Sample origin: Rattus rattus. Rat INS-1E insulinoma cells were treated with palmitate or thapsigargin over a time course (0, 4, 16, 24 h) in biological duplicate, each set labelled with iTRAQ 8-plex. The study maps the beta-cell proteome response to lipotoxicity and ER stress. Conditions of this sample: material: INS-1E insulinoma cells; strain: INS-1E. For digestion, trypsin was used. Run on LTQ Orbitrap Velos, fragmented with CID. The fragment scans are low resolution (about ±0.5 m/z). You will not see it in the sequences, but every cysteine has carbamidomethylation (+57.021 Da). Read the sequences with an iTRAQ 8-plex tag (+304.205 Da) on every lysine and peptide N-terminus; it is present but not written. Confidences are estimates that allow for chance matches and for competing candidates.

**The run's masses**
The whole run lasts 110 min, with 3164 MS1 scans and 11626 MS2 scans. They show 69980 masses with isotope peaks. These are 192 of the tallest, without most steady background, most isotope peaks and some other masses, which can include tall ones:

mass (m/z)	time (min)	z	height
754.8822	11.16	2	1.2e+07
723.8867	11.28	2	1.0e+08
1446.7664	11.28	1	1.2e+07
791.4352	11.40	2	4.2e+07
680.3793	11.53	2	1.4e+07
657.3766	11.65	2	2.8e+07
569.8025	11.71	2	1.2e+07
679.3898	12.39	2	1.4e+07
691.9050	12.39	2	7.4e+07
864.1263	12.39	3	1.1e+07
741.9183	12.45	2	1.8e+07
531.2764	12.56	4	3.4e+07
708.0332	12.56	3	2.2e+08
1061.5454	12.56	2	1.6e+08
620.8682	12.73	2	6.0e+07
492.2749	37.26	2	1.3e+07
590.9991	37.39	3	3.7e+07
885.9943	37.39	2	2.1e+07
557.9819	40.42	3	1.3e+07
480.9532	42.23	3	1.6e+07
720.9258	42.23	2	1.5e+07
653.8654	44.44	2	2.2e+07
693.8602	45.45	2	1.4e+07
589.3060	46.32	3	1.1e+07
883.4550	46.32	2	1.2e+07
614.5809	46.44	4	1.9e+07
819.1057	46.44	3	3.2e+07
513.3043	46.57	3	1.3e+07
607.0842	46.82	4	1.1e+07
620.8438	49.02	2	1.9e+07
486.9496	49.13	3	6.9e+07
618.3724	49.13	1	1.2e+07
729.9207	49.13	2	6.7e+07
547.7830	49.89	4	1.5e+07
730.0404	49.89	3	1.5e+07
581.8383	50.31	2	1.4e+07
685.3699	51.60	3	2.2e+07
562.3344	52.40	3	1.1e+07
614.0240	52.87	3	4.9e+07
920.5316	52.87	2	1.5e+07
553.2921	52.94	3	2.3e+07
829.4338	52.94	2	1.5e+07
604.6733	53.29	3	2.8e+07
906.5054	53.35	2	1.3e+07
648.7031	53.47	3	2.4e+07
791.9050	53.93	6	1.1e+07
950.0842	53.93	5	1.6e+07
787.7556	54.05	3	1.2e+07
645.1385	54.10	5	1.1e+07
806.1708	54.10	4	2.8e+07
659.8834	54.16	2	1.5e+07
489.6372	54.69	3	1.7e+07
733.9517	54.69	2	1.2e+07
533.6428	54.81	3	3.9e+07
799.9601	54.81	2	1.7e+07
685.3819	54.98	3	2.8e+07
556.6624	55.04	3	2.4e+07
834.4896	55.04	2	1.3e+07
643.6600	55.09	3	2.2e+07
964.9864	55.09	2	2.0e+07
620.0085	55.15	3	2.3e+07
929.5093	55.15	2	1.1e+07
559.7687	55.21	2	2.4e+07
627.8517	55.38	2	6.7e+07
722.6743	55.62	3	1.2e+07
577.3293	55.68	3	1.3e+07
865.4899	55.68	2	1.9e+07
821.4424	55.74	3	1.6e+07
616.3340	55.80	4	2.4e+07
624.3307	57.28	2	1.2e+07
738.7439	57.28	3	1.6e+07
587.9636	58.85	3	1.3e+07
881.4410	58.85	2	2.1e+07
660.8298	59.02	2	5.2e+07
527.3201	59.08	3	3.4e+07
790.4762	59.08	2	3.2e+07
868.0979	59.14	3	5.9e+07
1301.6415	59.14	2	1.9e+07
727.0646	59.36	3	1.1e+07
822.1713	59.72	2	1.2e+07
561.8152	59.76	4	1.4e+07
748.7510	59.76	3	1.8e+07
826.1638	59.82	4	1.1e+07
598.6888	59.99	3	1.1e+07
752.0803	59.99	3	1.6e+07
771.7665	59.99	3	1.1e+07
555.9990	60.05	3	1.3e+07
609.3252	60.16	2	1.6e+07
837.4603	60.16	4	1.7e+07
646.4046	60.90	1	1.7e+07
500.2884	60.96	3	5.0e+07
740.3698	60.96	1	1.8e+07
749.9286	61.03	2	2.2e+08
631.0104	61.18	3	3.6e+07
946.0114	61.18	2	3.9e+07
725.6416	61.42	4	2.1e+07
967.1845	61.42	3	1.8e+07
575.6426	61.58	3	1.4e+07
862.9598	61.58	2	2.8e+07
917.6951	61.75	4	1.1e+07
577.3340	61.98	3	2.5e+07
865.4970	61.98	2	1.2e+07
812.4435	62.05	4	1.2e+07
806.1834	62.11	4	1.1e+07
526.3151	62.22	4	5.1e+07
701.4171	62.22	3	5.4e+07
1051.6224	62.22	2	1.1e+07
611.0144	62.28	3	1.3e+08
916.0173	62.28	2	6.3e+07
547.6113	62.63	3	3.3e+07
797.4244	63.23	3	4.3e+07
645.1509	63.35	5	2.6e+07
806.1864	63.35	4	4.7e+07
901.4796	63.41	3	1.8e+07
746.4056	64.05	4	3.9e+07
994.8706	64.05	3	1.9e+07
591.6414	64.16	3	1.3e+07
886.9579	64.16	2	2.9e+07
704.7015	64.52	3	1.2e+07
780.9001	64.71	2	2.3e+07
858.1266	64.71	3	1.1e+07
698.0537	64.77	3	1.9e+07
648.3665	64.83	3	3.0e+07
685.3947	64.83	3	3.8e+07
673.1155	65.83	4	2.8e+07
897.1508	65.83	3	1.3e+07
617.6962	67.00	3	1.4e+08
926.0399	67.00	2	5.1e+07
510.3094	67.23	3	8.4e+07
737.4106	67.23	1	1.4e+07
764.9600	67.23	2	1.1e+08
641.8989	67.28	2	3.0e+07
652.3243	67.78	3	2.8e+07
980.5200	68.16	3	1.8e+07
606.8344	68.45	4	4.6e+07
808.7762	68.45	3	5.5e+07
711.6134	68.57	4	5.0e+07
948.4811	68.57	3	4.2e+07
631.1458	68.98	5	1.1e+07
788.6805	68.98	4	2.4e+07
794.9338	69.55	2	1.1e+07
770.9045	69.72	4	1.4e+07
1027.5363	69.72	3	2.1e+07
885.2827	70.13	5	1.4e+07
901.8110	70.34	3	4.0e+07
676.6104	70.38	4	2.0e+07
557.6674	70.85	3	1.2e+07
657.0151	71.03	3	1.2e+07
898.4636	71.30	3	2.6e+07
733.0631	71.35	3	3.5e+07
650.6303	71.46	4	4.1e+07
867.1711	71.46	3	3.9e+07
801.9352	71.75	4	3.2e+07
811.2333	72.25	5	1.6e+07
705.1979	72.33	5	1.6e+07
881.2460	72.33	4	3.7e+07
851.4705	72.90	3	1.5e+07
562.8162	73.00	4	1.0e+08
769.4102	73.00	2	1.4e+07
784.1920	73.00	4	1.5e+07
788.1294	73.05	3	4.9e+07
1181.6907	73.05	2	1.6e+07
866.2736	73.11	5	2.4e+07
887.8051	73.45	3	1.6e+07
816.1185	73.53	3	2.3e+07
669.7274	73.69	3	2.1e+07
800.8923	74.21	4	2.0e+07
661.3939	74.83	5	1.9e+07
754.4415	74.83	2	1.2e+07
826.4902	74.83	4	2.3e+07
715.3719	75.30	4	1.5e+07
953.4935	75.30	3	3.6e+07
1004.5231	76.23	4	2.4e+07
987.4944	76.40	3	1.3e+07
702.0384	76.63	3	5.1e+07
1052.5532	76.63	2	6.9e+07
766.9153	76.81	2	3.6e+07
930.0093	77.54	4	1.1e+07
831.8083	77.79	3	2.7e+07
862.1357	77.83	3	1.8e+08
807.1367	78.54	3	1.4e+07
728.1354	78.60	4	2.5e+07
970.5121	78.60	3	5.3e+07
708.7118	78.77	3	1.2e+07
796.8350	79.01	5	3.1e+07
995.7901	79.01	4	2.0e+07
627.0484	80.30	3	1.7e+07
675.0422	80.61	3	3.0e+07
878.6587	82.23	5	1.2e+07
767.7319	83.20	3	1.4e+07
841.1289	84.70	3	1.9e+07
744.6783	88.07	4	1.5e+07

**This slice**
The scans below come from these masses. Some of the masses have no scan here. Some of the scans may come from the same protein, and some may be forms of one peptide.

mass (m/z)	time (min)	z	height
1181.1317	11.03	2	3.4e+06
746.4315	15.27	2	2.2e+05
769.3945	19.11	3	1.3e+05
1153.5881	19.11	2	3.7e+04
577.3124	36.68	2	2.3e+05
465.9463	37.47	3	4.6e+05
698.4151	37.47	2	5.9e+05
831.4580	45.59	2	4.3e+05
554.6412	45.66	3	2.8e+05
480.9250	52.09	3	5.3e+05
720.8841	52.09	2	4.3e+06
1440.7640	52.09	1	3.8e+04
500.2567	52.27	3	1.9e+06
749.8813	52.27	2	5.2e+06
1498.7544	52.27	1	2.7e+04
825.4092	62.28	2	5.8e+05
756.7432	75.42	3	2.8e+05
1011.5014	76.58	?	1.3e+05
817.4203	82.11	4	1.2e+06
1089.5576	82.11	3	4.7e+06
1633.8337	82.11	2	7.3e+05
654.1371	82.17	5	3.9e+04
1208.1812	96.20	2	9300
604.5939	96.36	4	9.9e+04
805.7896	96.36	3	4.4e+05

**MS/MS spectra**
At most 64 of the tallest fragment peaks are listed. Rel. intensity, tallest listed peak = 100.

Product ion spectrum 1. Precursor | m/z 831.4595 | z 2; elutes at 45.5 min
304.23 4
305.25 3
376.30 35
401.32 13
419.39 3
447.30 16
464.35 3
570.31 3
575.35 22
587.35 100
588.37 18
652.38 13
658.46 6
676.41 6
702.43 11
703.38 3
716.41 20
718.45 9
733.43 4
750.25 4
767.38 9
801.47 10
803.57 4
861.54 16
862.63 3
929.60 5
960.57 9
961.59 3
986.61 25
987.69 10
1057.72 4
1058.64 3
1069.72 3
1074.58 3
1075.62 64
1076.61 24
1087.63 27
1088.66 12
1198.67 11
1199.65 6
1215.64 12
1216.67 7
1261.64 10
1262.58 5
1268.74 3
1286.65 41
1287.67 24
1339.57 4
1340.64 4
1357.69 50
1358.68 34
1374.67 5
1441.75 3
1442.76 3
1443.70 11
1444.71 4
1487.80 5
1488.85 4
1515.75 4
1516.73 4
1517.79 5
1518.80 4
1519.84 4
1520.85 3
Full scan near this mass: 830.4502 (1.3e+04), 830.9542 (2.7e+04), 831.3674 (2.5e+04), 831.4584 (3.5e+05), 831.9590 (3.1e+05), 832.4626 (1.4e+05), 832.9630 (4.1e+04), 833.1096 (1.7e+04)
Top candidate: AAQTGQVDGELIR [99%]
Source protein: Microtubule crosslinking factor 2 (Mtcl2, A0A8I5ZZ05, Rattus norvegicus)
Peak identities:
m/z 401.32: y3+
m/z 587.35: y5+
m/z 702.43: y6+
m/z 801.47: y7+
m/z 929.60: y8+
m/z 986.61: y9+
m/z 1087.63: y10+
m/z 1215.64: y11+
m/z 1286.65: y12+
m/z 376.30: b1+
m/z 447.30: b2+
m/z 575.35: b3+
m/z 676.41: b4+
m/z 733.43: b5+
m/z 861.54: b6+
m/z 960.57: b7+
m/z 1075.62: b8+
m/z 1261.64: b10+
m/z 1374.67: b11+
m/z 1487.80: b12+
m/z 570.31: y5-NH3+
m/z 1069.72: y10-H2O+
m/z 1198.67: y11-NH3+
m/z 1268.74: y12-H2O+
m/z 658.46: b4-H2O+
m/z 716.41: b5-NH3+
m/z 1057.72: b8-H2O+
m/z 1357.69: b11-NH3+
m/z 419.39: a2+
m/z 588.37: y5+ isotope
m/z 703.38: y6+ isotope
m/z 862.63: b6+ isotope
m/z 961.59: b7+ isotope
m/z 987.69: y9+ isotope
m/z 1076.61: b8+ isotope
m/z 1088.66: y10+ isotope
m/z 1199.65: y11-NH3+ isotope
m/z 1216.67: y11+ isotope
m/z 1262.58: b10+ isotope
m/z 1287.67: y12+ isotope
m/z 1358.68: b11-NH3+ isotope
m/z 1488.85: b12+ isotope

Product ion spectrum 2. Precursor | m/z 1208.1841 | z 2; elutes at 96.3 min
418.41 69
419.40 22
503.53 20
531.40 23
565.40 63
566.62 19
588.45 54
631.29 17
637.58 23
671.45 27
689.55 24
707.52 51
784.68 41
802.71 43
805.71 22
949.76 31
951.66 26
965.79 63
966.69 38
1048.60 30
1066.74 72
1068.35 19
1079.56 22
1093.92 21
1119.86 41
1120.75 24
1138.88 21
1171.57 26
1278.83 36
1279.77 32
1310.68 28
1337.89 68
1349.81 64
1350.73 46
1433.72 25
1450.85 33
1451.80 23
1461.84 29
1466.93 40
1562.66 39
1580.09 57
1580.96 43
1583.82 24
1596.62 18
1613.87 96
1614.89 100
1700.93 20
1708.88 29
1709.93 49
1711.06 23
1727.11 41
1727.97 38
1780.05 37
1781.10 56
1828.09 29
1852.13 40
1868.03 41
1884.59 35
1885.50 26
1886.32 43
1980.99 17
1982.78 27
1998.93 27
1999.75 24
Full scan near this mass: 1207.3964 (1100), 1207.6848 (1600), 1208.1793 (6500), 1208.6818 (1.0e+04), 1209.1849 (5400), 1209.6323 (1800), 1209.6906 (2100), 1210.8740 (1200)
Top candidate: LLGTIYTAAEEIEAAGGK [99%]
Source protein: Hydroxysteroid dehydrogenase-like protein 2 (Hsdl2, Q4V8F9, Rattus norvegicus)
Peak identities:
m/z 565.40: y3+
m/z 707.52: y5+
m/z 949.76: y7+
m/z 1278.83: y10+
m/z 1349.81: y11+
m/z 1450.85: y12+
m/z 1613.87: y13+
m/z 1727.11: y14+
m/z 1828.09: y15+
m/z 418.41: b1+
m/z 531.40: b2+
m/z 588.45: b3+
m/z 689.55: b4+
m/z 802.71: b5+
m/z 965.79: b6+
m/z 1066.74: b7+
m/z 1337.89: b10+
m/z 1466.93: b11+
m/z 1580.09: b12+
m/z 1780.05: b14+
m/z 1433.72: y12-NH3+
m/z 671.45: b4-H2O+
m/z 784.68: b5-H2O+
m/z 1048.60: b7-H2O+
m/z 1119.86: b8-H2O+
m/z 503.53: a2+
m/z 1708.88: b13+ or y14-H2O+
m/z 419.40: b1+ isotope
m/z 966.69: b6+ isotope
m/z 1120.75: b8-H2O+ isotope
m/z 1279.77: y10+ isotope
m/z 1350.73: y11+ isotope
m/z 1451.80: y12+ isotope
m/z 1580.96: b12+ isotope
m/z 1614.89: y13+ isotope
m/z 1727.97: y14+ isotope

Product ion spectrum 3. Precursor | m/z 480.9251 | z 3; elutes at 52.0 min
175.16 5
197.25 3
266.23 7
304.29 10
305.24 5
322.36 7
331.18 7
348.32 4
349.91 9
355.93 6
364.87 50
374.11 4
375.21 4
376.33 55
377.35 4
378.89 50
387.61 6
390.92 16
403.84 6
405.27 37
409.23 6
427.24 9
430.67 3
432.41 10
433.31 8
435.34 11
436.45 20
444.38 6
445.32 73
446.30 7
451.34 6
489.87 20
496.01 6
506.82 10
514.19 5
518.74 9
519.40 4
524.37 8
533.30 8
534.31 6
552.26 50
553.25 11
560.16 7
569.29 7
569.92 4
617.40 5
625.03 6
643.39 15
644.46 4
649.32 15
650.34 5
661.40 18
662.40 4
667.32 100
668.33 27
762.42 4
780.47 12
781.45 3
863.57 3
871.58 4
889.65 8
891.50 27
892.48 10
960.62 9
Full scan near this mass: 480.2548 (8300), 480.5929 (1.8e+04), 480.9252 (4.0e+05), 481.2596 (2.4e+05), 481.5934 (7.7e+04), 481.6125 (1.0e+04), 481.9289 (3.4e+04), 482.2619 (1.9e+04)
Top candidate: ASPTLDFTER [99%]
Source protein: Synaptojanin-1 (Synj1, Q62910, Rattus norvegicus)
Peak identities:
m/z 175.16: y1+
m/z 304.29: y2+
m/z 405.27: y3+
m/z 552.26: y4+
m/z 667.32: y5+
m/z 780.47: y6+
m/z 390.92: y6++
m/z 489.87: y8++
m/z 533.30: y9++
m/z 376.33: b1+
m/z 661.40: b4+
m/z 889.65: b6+
m/z 518.74: b7++
m/z 649.32: y5-H2O+
m/z 762.42: y6-H2O+
m/z 432.41: y7-H2O++
m/z 524.37: y9-H2O++
m/z 643.39: b4-H2O+
m/z 378.89: b5-H2O++
m/z 871.58: b6-H2O+
m/z 436.45: b6-H2O++
m/z 348.32: a1+
m/z 435.34: a2+
m/z 445.32: b6++ or b2-H2O+
m/z 377.35: b1+ isotope
m/z 553.25: y4+ isotope
m/z 644.46: b4-H2O+ isotope
m/z 662.40: b4+ isotope
m/z 668.33: y5+ isotope
m/z 781.45: y6+ isotope

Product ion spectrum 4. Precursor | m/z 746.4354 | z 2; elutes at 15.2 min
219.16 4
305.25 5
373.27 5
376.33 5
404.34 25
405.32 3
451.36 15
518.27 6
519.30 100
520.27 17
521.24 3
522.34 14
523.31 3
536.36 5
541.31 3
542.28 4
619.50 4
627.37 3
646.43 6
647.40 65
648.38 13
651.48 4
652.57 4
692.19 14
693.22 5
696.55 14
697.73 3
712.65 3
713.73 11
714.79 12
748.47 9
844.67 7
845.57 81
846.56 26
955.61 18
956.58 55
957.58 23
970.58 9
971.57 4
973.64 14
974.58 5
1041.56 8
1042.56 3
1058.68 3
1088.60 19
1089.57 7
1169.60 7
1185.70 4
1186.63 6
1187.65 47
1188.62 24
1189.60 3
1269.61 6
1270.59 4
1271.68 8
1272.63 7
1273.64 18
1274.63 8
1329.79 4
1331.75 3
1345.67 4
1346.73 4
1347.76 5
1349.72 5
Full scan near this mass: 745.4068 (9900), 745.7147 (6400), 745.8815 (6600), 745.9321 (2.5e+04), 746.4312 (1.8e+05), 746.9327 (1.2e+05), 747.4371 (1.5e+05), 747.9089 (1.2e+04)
Top candidate: VDQPPEAK [99%]
Source protein: Heat shock protein 105 kDa (Hsph1, Q66HA8, Rattus norvegicus)
Peak identities:
m/z 451.36: y1+
m/z 522.34: y2+
m/z 651.48: y3+
m/z 748.47: y4+
m/z 845.57: y5+
m/z 973.64: y6+
m/z 1088.60: y7+
m/z 404.34: b1+
m/z 519.30: b2+
m/z 647.40: b3+
m/z 970.58: b6+
m/z 1041.56: b7+
m/z 955.61: y6-H2O+
m/z 956.58: y6-NH3+
m/z 376.33: a1+
m/z 619.50: a3+
m/z 405.32: b1+ isotope
m/z 520.27: b2+ isotope
m/z 523.31: y2+ isotope
m/z 648.38: b3+ isotope
m/z 846.56: y5+ isotope
m/z 957.58: y6-NH3+ isotope
m/z 971.57: b6+ isotope
m/z 974.58: y6+ isotope
m/z 1042.56: b7+ isotope
m/z 1089.57: y7+ isotope

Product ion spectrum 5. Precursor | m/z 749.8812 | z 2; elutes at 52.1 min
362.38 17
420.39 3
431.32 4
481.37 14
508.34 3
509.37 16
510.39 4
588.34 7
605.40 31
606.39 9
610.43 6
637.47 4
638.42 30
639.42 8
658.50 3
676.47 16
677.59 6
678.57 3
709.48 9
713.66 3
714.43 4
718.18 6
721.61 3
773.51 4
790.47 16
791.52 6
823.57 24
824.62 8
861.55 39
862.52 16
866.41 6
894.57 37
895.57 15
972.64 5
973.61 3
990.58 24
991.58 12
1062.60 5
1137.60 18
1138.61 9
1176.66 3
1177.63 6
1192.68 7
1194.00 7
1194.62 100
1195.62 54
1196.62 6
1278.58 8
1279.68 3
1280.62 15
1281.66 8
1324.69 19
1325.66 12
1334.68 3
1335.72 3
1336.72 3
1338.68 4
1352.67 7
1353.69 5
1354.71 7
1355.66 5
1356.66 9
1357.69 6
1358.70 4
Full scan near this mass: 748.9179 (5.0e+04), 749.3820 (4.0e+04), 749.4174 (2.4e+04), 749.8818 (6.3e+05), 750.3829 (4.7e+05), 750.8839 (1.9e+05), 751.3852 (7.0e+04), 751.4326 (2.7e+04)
Top candidate: GFEANAPAFDR [99%]
Source protein: Synaptojanin-1 (Synj1, Q62910, Rattus norvegicus)
Peak identities:
m/z 508.34: y4+
m/z 605.40: y5+
m/z 676.47: y6+
m/z 790.47: y7+
m/z 861.55: y8+
m/z 431.32: y8++
m/z 990.58: y9+
m/z 1137.60: y10+
m/z 362.38: b1+
m/z 509.37: b2+
m/z 638.42: b3+
m/z 709.48: b4+
m/z 823.57: b5+
m/z 894.57: b6+
m/z 1062.60: b8+
m/z 1324.69: b10+
m/z 588.34: y5-NH3+
m/z 658.50: y6-H2O+
m/z 773.51: y7-NH3+
m/z 972.64: y9-H2O+
m/z 1192.68: b9-NH3+
m/z 481.37: a2+
m/z 610.43: a3+
m/z 510.39: b2+ isotope
m/z 606.39: y5+ isotope
m/z 639.42: b3+ isotope
m/z 677.59: y6+ isotope
m/z 791.52: y7+ isotope
m/z 824.62: b5+ isotope
m/z 862.52: y8+ isotope
m/z 895.57: b6+ isotope
m/z 1138.61: y10+ isotope
m/z 1325.66: b10+ isotope

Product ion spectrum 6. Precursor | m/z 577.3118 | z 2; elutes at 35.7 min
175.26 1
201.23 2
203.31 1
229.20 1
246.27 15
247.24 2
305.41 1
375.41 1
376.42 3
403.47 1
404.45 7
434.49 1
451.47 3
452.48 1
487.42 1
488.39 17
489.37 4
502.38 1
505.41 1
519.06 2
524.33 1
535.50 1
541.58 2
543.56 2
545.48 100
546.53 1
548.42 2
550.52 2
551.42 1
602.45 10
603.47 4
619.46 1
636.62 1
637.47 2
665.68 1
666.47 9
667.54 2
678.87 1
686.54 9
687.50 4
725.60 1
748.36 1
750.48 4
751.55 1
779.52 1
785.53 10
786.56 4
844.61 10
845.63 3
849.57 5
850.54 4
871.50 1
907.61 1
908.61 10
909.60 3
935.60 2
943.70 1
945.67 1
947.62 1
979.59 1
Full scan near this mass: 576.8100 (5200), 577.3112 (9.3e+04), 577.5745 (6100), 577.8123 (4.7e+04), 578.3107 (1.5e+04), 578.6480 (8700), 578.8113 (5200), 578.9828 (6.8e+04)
Top candidate: VM[+15.9949]DLEAR [99%]
Source protein: NHL repeat containing 2 (Nhlrc2, A0ABK0M4I3, Rattus norvegicus)
Peak identities:
m/z 246.27: y2+
m/z 488.39: y4+
m/z 750.48: y6+
m/z 404.45: b1+
m/z 666.47: b3+
m/z 908.61: b5+
m/z 376.42: a1+
m/z 489.37: y4+ isotope
m/z 667.54: b3+ isotope
m/z 751.55: y6+ isotope
m/z 909.60: b5+ isotope

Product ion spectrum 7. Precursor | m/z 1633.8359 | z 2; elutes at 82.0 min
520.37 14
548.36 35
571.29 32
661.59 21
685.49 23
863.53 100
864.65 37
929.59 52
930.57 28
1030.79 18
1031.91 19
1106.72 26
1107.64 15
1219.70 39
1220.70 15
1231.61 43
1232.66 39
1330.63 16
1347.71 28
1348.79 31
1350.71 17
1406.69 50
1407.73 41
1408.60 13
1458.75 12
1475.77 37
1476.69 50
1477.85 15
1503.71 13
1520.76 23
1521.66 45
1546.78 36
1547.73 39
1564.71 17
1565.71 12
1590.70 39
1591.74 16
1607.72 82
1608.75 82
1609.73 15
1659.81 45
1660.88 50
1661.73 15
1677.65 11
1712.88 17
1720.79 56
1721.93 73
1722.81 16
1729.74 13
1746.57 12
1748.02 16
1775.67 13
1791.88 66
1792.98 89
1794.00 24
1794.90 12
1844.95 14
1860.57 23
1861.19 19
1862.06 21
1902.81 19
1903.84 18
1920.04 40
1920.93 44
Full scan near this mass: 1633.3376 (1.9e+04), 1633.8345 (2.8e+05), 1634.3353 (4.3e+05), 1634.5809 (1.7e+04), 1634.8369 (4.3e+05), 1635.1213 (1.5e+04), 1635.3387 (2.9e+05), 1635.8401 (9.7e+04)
Top candidate: SGVISDNELQQALSNGTW[+31.9898]TPFNPVTVR [85%]
Source protein: Programmed cell death protein 6 (Pdcd6, G3V7W1, Rattus norvegicus)
Peak identities:
m/z 571.29: y5+
m/z 685.49: y6+
m/z 929.59: y8+
m/z 1030.79: y9+
m/z 1406.69: y12+
m/z 1520.76: y13+
m/z 1607.72: y14+
m/z 1720.79: y15+
m/z 1791.88: y16+
m/z 1920.04: y17+
m/z 548.36: b3+
m/z 661.59: b4+
m/z 863.53: b6+
m/z 1106.72: b8+
m/z 1219.70: b9+
m/z 1347.71: b10+
m/z 1475.77: b11+
m/z 1546.78: b12+
m/z 1659.81: b13+
m/z 1861.19: b15+
m/z 1503.71: y13-NH3+
m/z 1330.63: b10-NH3+
m/z 1458.75: b11-NH3+
m/z 1729.74: b14-NH3+
m/z 520.37: a3+
m/z 864.65: b6+ isotope
m/z 930.57: y8+ isotope
m/z 1107.64: b8+ isotope
m/z 1220.70: b9+ isotope
m/z 1407.73: y12+ isotope
m/z 1547.73: b12+ isotope
m/z 1608.75: y14+ isotope
m/z 1660.88: b13+ isotope
m/z 1721.93: y15+ isotope
m/z 1792.98: y16+ isotope
m/z 1862.06: b15+ isotope
m/z 1920.93: y17+ isotope

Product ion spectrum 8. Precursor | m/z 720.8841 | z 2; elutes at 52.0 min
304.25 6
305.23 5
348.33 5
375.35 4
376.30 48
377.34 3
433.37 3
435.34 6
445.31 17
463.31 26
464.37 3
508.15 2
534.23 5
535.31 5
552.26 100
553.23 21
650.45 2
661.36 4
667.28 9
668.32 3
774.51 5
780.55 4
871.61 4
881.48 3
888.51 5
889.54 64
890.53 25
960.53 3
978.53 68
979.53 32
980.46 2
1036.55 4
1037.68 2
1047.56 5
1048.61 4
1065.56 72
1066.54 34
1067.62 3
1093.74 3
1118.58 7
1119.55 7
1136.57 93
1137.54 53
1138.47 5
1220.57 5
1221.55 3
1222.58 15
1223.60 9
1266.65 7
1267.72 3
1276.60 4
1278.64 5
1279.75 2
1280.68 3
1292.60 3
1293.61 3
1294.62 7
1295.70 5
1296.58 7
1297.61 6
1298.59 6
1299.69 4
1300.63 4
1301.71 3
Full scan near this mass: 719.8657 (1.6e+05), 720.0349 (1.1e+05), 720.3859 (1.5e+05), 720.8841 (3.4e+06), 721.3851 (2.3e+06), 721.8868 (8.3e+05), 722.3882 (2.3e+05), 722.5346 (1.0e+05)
Same neutral mass as scan 3, at another charge and at about the same time. Shared peaks include scan 3's b1+, b4+, b6+, y2+, y4+, y5+ and y6+.
Top candidate: ASPTLDFTER [99%]
Source protein: Synaptojanin-1 (Synj1, Q62910, Rattus norvegicus)
Peak identities:
m/z 304.25: y2+
m/z 552.26: y4+
m/z 667.28: y5+
m/z 780.55: y6+
m/z 881.48: y7+
m/z 978.53: y8+
m/z 1065.56: y9+
m/z 376.30: b1+
m/z 463.31: b2+
m/z 661.36: b4+
m/z 774.51: b5+
m/z 889.54: b6+
m/z 1036.55: b7+
m/z 1266.65: b9+
m/z 534.23: y4-H2O+
m/z 960.53: y8-H2O+
m/z 1047.56: y9-H2O+
m/z 445.31: b2-H2O+
m/z 871.61: b6-H2O+
m/z 348.33: a1+
m/z 435.34: a2+
m/z 377.34: b1+ isotope
m/z 464.37: b2+ isotope
m/z 553.23: y4+ isotope
m/z 668.32: y5+ isotope
m/z 890.53: b6+ isotope
m/z 979.53: y8+ isotope
m/z 1037.68: b7+ isotope
m/z 1066.54: y9+ isotope
m/z 1267.72: b9+ isotope

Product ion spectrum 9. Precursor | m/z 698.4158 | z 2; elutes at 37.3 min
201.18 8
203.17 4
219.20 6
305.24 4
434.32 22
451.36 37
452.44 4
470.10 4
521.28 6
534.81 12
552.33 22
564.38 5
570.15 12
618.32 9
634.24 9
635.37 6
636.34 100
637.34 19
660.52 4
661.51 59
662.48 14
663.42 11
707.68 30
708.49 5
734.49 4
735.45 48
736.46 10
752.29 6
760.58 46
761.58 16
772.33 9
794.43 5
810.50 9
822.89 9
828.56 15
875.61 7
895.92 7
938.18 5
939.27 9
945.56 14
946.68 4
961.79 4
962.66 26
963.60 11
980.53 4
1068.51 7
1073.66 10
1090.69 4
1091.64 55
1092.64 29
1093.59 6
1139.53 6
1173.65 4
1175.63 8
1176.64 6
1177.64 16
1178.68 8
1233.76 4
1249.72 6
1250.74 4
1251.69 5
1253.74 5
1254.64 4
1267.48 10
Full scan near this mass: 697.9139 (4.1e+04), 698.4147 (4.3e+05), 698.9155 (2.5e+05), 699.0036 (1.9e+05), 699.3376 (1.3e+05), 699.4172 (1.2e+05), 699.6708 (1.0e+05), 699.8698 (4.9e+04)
Top candidate: ESDVPLK [99%]
Source protein: Myeloid-derived growth factor (Mydgf, A0A8I5ZTQ0, Rattus norvegicus)
Peak identities:
m/z 451.36: y1+
m/z 564.38: y2+
m/z 661.51: y3+
m/z 760.58: y4+
m/z 875.61: y5+
m/z 962.66: y6+
m/z 434.32: b1+
m/z 521.28: b2+
m/z 636.34: b3+
m/z 735.45: b4+
m/z 945.56: b6+
m/z 618.32: b3-H2O+
m/z 452.44: y1+ isotope
m/z 637.34: b3+ isotope
m/z 662.48: y3+ isotope
m/z 736.46: b4+ isotope
m/z 761.58: y4+ isotope
m/z 946.68: b6+ isotope
m/z 963.60: y6+ isotope

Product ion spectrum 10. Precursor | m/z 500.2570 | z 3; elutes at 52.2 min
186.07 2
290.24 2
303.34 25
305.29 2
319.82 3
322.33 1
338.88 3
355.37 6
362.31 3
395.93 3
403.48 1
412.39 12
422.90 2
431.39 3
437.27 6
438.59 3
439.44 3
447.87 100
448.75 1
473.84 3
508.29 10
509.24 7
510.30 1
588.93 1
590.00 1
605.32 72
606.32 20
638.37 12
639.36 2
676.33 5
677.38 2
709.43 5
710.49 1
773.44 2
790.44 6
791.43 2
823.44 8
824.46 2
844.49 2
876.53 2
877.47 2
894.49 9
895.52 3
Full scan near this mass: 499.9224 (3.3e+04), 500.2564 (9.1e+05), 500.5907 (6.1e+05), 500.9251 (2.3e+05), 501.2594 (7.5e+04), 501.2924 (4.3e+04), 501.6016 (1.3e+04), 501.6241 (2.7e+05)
Same neutral mass as scan 5, at another charge and at about the same time. The peaks in common include scan 5's b3+, b4+, b5+, b6+, y4+, y6+, y7+ and y8++.
Top candidate: GFEANAPAFDR [99%]
Source protein: Synaptojanin-1 (Synj1, Q62910, Rattus norvegicus)
Peak identities:
m/z 437.27: y3+
m/z 508.29: y4+
m/z 303.34: y5++
m/z 676.33: y6+
m/z 338.88: y6++
m/z 790.44: y7+
m/z 395.93: y7++
m/z 431.39: y8++
m/z 362.31: b1+
m/z 638.37: b3+
m/z 709.43: b4+
m/z 823.44: b5+
m/z 412.39: b5++
m/z 894.49: b6+
m/z 447.87: b6++
m/z 844.49: y8-NH3+
m/z 605.32: y5+ or b9++
m/z 639.36: b3+ isotope
m/z 677.38: y6+ isotope
m/z 710.49: b4+ isotope
m/z 791.43: y7+ isotope
m/z 824.46: b5+ isotope
m/z 895.52: b6+ isotope

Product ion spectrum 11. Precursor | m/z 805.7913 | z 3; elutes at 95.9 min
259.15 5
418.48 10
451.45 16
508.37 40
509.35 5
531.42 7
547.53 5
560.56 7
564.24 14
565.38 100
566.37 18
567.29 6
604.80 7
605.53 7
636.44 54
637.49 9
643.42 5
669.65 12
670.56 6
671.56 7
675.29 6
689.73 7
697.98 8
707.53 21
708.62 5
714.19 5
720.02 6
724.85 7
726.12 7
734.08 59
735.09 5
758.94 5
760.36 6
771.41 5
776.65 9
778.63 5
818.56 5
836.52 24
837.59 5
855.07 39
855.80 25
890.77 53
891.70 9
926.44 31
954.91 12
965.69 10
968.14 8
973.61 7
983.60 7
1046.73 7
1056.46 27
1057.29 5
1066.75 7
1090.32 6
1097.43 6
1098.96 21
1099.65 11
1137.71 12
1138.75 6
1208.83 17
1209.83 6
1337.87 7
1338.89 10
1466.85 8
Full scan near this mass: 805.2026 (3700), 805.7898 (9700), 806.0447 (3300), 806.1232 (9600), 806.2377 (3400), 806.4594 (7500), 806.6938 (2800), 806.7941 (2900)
The same neutral mass as scan 2, in a different charge state and at about the same time. The peaks in common include scan 2's b1+, b2+, b6+, b7+, b10+, b11+, y3+ and y5+.
Top candidate: LLGTIYTAAEEIEAAGGK [99%]
Source protein: Hydroxysteroid dehydrogenase-like protein 2 (Hsdl2, Q4V8F9, Rattus norvegicus)
Peak identities:
m/z 451.45: y1+
m/z 508.37: y2+
m/z 565.38: y3+
m/z 636.44: y4+
m/z 707.53: y5+
m/z 836.52: y6+
m/z 726.12: y12++
m/z 418.48: b1+
m/z 531.42: b2+
m/z 965.69: b6+
m/z 1066.75: b7+
m/z 1137.71: b8+
m/z 1208.83: b9+
m/z 1337.87: b10+
m/z 669.65: b10++
m/z 1466.85: b11+
m/z 734.08: b11++
m/z 855.07: b13++
m/z 890.77: b14++
m/z 926.44: b15++
m/z 954.91: b16++
m/z 818.56: y6-H2O+
m/z 671.56: b4-H2O+
m/z 560.56: a3+
m/z 509.35: y2+ isotope
m/z 566.37: y3+ isotope
m/z 637.49: y4+ isotope
m/z 708.62: y5+ isotope
m/z 837.59: y6+ isotope
m/z 1138.75: b8+ isotope
m/z 1209.83: b9+ isotope

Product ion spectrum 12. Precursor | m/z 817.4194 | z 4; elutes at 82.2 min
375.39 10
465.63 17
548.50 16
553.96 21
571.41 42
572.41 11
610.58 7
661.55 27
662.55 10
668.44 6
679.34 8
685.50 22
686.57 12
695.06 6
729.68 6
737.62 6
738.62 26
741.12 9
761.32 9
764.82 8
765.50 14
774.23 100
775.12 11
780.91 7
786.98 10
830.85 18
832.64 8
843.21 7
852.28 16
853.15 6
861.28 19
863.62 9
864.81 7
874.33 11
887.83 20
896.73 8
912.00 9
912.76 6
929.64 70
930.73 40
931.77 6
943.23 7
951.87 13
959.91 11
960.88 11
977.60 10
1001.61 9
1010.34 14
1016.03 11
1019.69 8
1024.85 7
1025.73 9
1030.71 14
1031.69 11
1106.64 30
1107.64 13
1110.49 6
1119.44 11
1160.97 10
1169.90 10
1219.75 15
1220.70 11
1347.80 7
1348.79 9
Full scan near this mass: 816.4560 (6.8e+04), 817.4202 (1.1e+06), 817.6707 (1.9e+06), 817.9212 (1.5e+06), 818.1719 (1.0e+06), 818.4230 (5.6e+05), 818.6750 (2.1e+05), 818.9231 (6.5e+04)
Same neutral mass as scan 7, at another charge and at about the same time. Recurring here: that scan's b6+, b8+, b9+, b10+, y5+, y6+, y8+ and y9+.
Top candidate: SGVISDNELQQALSNGTW[+31.9898]TPFNPVTVR [85%]
Source protein: Programmed cell death protein 6 (Pdcd6, G3V7W1, Rattus norvegicus)
Peak identities:
m/z 375.39: y3+
m/z 571.41: y5+
m/z 685.50: y6+
m/z 832.64: y7+
m/z 929.64: y8+
m/z 465.63: y8++
m/z 1030.71: y9+
m/z 761.32: y13++
m/z 861.28: y15++
m/z 896.73: y16++
m/z 960.88: y17++
m/z 1024.85: y18++
m/z 548.50: b3+
m/z 661.55: b4+
m/z 863.62: b6+
m/z 977.60: b7+
m/z 1106.64: b8+
m/z 1219.75: b9+
m/z 1347.80: b10+
m/z 738.62: b11++
m/z 774.23: b12++
m/z 830.85: b13++
m/z 874.33: b14++
m/z 1010.34: b17++
m/z 1119.44: b18++
m/z 1169.90: b19++
m/z 1348.79: b22++
m/z 668.44: y6-NH3+
m/z 572.41: y5+ isotope
m/z 662.55: b4+ isotope
m/z 686.57: y6+ isotope
m/z 930.73: y8+ isotope
m/z 1031.69: y9+ isotope
m/z 1107.64: b8+ isotope
m/z 1220.70: b9+ isotope

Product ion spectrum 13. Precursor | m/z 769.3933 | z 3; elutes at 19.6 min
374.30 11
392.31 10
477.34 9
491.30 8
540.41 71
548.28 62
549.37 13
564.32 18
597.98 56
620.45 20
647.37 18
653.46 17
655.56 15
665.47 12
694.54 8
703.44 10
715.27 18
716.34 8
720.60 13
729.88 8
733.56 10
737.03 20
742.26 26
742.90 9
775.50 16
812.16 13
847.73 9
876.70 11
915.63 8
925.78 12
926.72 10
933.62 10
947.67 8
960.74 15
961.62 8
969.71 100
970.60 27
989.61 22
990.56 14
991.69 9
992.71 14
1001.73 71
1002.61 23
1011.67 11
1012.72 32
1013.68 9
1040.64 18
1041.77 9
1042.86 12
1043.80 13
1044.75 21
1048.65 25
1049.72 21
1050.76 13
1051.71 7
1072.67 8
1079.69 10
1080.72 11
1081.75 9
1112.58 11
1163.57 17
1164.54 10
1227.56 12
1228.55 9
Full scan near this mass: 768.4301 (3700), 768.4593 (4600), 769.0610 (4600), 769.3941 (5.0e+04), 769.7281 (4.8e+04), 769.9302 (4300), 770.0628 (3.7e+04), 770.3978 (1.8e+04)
Top candidate: SVEM[+15.9949]TEDDKVAQSSR [99%]
Source protein: Serine/threonine-protein kinase WNK3 (Wnk3, A0A1W2Q671, Rattus norvegicus)
Peak identities:
m/z 477.34: y4+
m/z 548.28: y5+
m/z 647.37: y6+
m/z 1079.69: y7+
m/z 540.41: y7++
m/z 597.98: y8++
m/z 655.56: y9++
m/z 392.31: b1+
m/z 491.30: b2+
m/z 620.45: b3+
m/z 1112.58: b7+
m/z 1227.56: b8+
m/z 915.63: b11++
m/z 549.37: y5+ isotope
m/z 1228.55: b8+ isotope

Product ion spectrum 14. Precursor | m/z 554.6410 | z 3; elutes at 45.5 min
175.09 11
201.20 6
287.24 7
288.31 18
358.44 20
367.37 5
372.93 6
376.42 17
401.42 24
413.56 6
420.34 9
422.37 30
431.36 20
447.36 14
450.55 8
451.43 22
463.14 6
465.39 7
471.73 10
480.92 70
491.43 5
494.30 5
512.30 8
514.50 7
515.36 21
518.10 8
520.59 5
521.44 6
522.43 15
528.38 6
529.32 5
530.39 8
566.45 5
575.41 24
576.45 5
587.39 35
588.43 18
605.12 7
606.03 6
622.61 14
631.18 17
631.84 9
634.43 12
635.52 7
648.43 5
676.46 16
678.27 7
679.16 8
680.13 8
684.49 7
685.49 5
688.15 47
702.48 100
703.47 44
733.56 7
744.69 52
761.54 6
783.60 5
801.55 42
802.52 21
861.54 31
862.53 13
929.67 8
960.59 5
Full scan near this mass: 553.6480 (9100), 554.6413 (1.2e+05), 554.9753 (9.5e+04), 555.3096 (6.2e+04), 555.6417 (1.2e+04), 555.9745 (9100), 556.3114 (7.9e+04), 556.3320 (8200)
Same neutral mass as scan 1, at another charge and at about the same time. Shared peaks include that scan's b4+, b5+, b6+, b7+, y5+, y6+, y7+ and y8+.
Top candidate: AAQTGQVDGELIR [99%]
Source protein: Microtubule crosslinking factor 2 (Mtcl2, A0A8I5ZZ05, Rattus norvegicus)
Peak identities:
m/z 175.09: y1+
m/z 288.31: y2+
m/z 201.20: y3++
m/z 530.39: y4+
m/z 587.39: y5+
m/z 702.48: y6+
m/z 801.55: y7+
m/z 929.67: y8+
m/z 465.39: y8++
m/z 376.42: b1+
m/z 447.36: b2+
m/z 575.41: b3+
m/z 676.46: b4+
m/z 733.56: b5+
m/z 861.54: b6+
m/z 431.36: b6++
m/z 960.59: b7+
m/z 480.92: b7++
m/z 688.15: b11++
m/z 744.69: b12++
m/z 512.30: y4-H2O+
m/z 684.49: y6-H2O+
m/z 422.37: b6-H2O++
m/z 622.61: b10-H2O++
m/z 679.16: b11-H2O++
m/z 401.42: y3+ or y7++
m/z 576.45: b3+ isotope
m/z 703.47: y6+ isotope
m/z 802.52: y7+ isotope
m/z 862.53: b6+ isotope

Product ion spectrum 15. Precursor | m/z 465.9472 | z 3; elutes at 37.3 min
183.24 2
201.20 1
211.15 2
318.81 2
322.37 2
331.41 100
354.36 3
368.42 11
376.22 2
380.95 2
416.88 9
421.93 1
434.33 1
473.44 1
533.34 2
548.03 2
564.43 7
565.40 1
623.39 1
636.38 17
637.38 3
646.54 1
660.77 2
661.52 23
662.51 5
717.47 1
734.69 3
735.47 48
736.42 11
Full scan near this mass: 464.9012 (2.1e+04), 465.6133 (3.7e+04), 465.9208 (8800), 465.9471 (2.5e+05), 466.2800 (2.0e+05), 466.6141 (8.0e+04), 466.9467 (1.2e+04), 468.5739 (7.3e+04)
The same neutral mass as scan 9, in a different charge state and at about the same time. Shared peaks include scan 9's b3+, b4+, y2+ and y3+.
Top candidate: ESDVPLK [95%]
Source protein: Myeloid-derived growth factor (Mydgf, A0A8I5ZTQ0, Rattus norvegicus)
Peak identities:
m/z 564.43: y2+
m/z 661.52: y3+
m/z 331.41: y3++
m/z 380.95: y4++
m/z 636.38: b3+
m/z 735.47: b4+
m/z 368.42: b4++
m/z 416.88: b5++
m/z 565.40: y2+ isotope
m/z 637.38: b3+ isotope
m/z 662.51: y3+ isotope
m/z 736.42: b4+ isotope

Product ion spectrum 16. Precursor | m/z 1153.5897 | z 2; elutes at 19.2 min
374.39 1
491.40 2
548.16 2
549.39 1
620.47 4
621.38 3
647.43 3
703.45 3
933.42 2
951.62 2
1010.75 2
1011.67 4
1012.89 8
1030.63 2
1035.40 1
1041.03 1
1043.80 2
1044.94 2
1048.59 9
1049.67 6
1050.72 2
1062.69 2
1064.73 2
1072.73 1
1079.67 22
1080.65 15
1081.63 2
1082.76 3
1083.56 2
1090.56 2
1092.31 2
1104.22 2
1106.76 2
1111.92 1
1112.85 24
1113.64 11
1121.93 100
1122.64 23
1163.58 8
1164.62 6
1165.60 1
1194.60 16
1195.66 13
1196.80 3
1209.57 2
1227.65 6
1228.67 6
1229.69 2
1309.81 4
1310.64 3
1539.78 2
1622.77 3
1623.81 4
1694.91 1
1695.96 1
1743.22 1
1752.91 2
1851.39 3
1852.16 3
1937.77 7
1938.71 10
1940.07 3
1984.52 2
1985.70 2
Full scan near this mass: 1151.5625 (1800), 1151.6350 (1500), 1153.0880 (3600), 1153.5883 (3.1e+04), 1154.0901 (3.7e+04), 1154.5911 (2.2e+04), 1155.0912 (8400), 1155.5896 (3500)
Same neutral mass as scan 13, at another charge and at about the same time. Recurring here: scan 13's b2+, b3+, b8+, y6+ and y7+.
Top candidate: SVEM[+15.9949]TEDDKVAQSSR [99%]
Source protein: Serine/threonine-protein kinase WNK3 (Wnk3, A0A1W2Q671, Rattus norvegicus)
Peak identities:
m/z 647.43: y6+
m/z 1079.67: y7+
m/z 1194.60: y8+
m/z 1309.81: y9+
m/z 1539.78: y11+
m/z 491.40: b2+
m/z 620.47: b3+
m/z 1227.65: b8+
m/z 1209.57: b8-H2O+
m/z 1940.07: b12-H2O+
m/z 1080.65: y7+ isotope
m/z 1195.66: y8+ isotope
m/z 1310.64: y9+ isotope

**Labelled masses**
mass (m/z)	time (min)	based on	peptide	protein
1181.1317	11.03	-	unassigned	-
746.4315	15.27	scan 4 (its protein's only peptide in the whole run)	VDQPPEAK	Hsph1 (rests on one peptide)
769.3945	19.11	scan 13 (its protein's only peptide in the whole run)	SVEM[+15.9949]TEDDKVAQSSR	Wnk3 (rests on one peptide)
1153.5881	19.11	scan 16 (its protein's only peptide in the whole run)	SVEM[+15.9949]TEDDKVAQSSR	Wnk3 (rests on one peptide)
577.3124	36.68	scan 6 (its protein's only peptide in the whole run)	VM[+15.9949]DLEAR	Nhlrc2 (rests on one peptide)
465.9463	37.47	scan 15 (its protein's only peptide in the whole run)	ESDVPLK	Mydgf (rests on one peptide)
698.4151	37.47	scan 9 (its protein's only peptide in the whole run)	ESDVPLK	Mydgf (rests on one peptide)
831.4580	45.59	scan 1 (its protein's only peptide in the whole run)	AAQTGQVDGELIR	Mtcl2 (rests on one peptide)
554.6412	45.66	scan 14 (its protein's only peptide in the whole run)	AAQTGQVDGELIR	Mtcl2 (rests on one peptide)
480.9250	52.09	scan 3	ASPTLDFTER	Synj1
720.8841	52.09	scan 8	ASPTLDFTER	Synj1
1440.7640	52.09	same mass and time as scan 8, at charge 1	ASPTLDFTER	Synj1
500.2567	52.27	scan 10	GFEANAPAFDR	Synj1
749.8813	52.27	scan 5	GFEANAPAFDR	Synj1
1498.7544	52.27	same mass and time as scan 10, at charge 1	GFEANAPAFDR	Synj1
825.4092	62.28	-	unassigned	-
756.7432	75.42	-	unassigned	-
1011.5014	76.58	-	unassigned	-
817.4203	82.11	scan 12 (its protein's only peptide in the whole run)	SGVISDNELQQALSNGTW[+31.9898]TPFNPVTVR	Pdcd6 (rests on one peptide)
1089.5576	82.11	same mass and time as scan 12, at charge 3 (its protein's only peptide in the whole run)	SGVISDNELQQALSNGTW[+31.9898]TPFNPVTVR	Pdcd6 (rests on one peptide)
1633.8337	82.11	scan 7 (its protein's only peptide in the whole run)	SGVISDNELQQALSNGTW[+31.9898]TPFNPVTVR	Pdcd6 (rests on one peptide)
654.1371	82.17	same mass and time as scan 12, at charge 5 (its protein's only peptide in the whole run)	SGVISDNELQQALSNGTW[+31.9898]TPFNPVTVR	Pdcd6 (rests on one peptide)
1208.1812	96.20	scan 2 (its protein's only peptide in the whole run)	LLGTIYTAAEEIEAAGGK	Hsdl2 (rests on one peptide)
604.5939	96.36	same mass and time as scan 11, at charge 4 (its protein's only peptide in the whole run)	LLGTIYTAAEEIEAAGGK	Hsdl2 (rests on one peptide)
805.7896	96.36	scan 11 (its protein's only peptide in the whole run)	LLGTIYTAAEEIEAAGGK	Hsdl2 (rests on one peptide)

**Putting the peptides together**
- Scans 3, 5, 8 and 10: 2 peptides of Synaptojanin-1 (Synj1, Q62910, Rattus norvegicus). These scans cover residues 274-284 and 1565-1574 of its 1574 residues.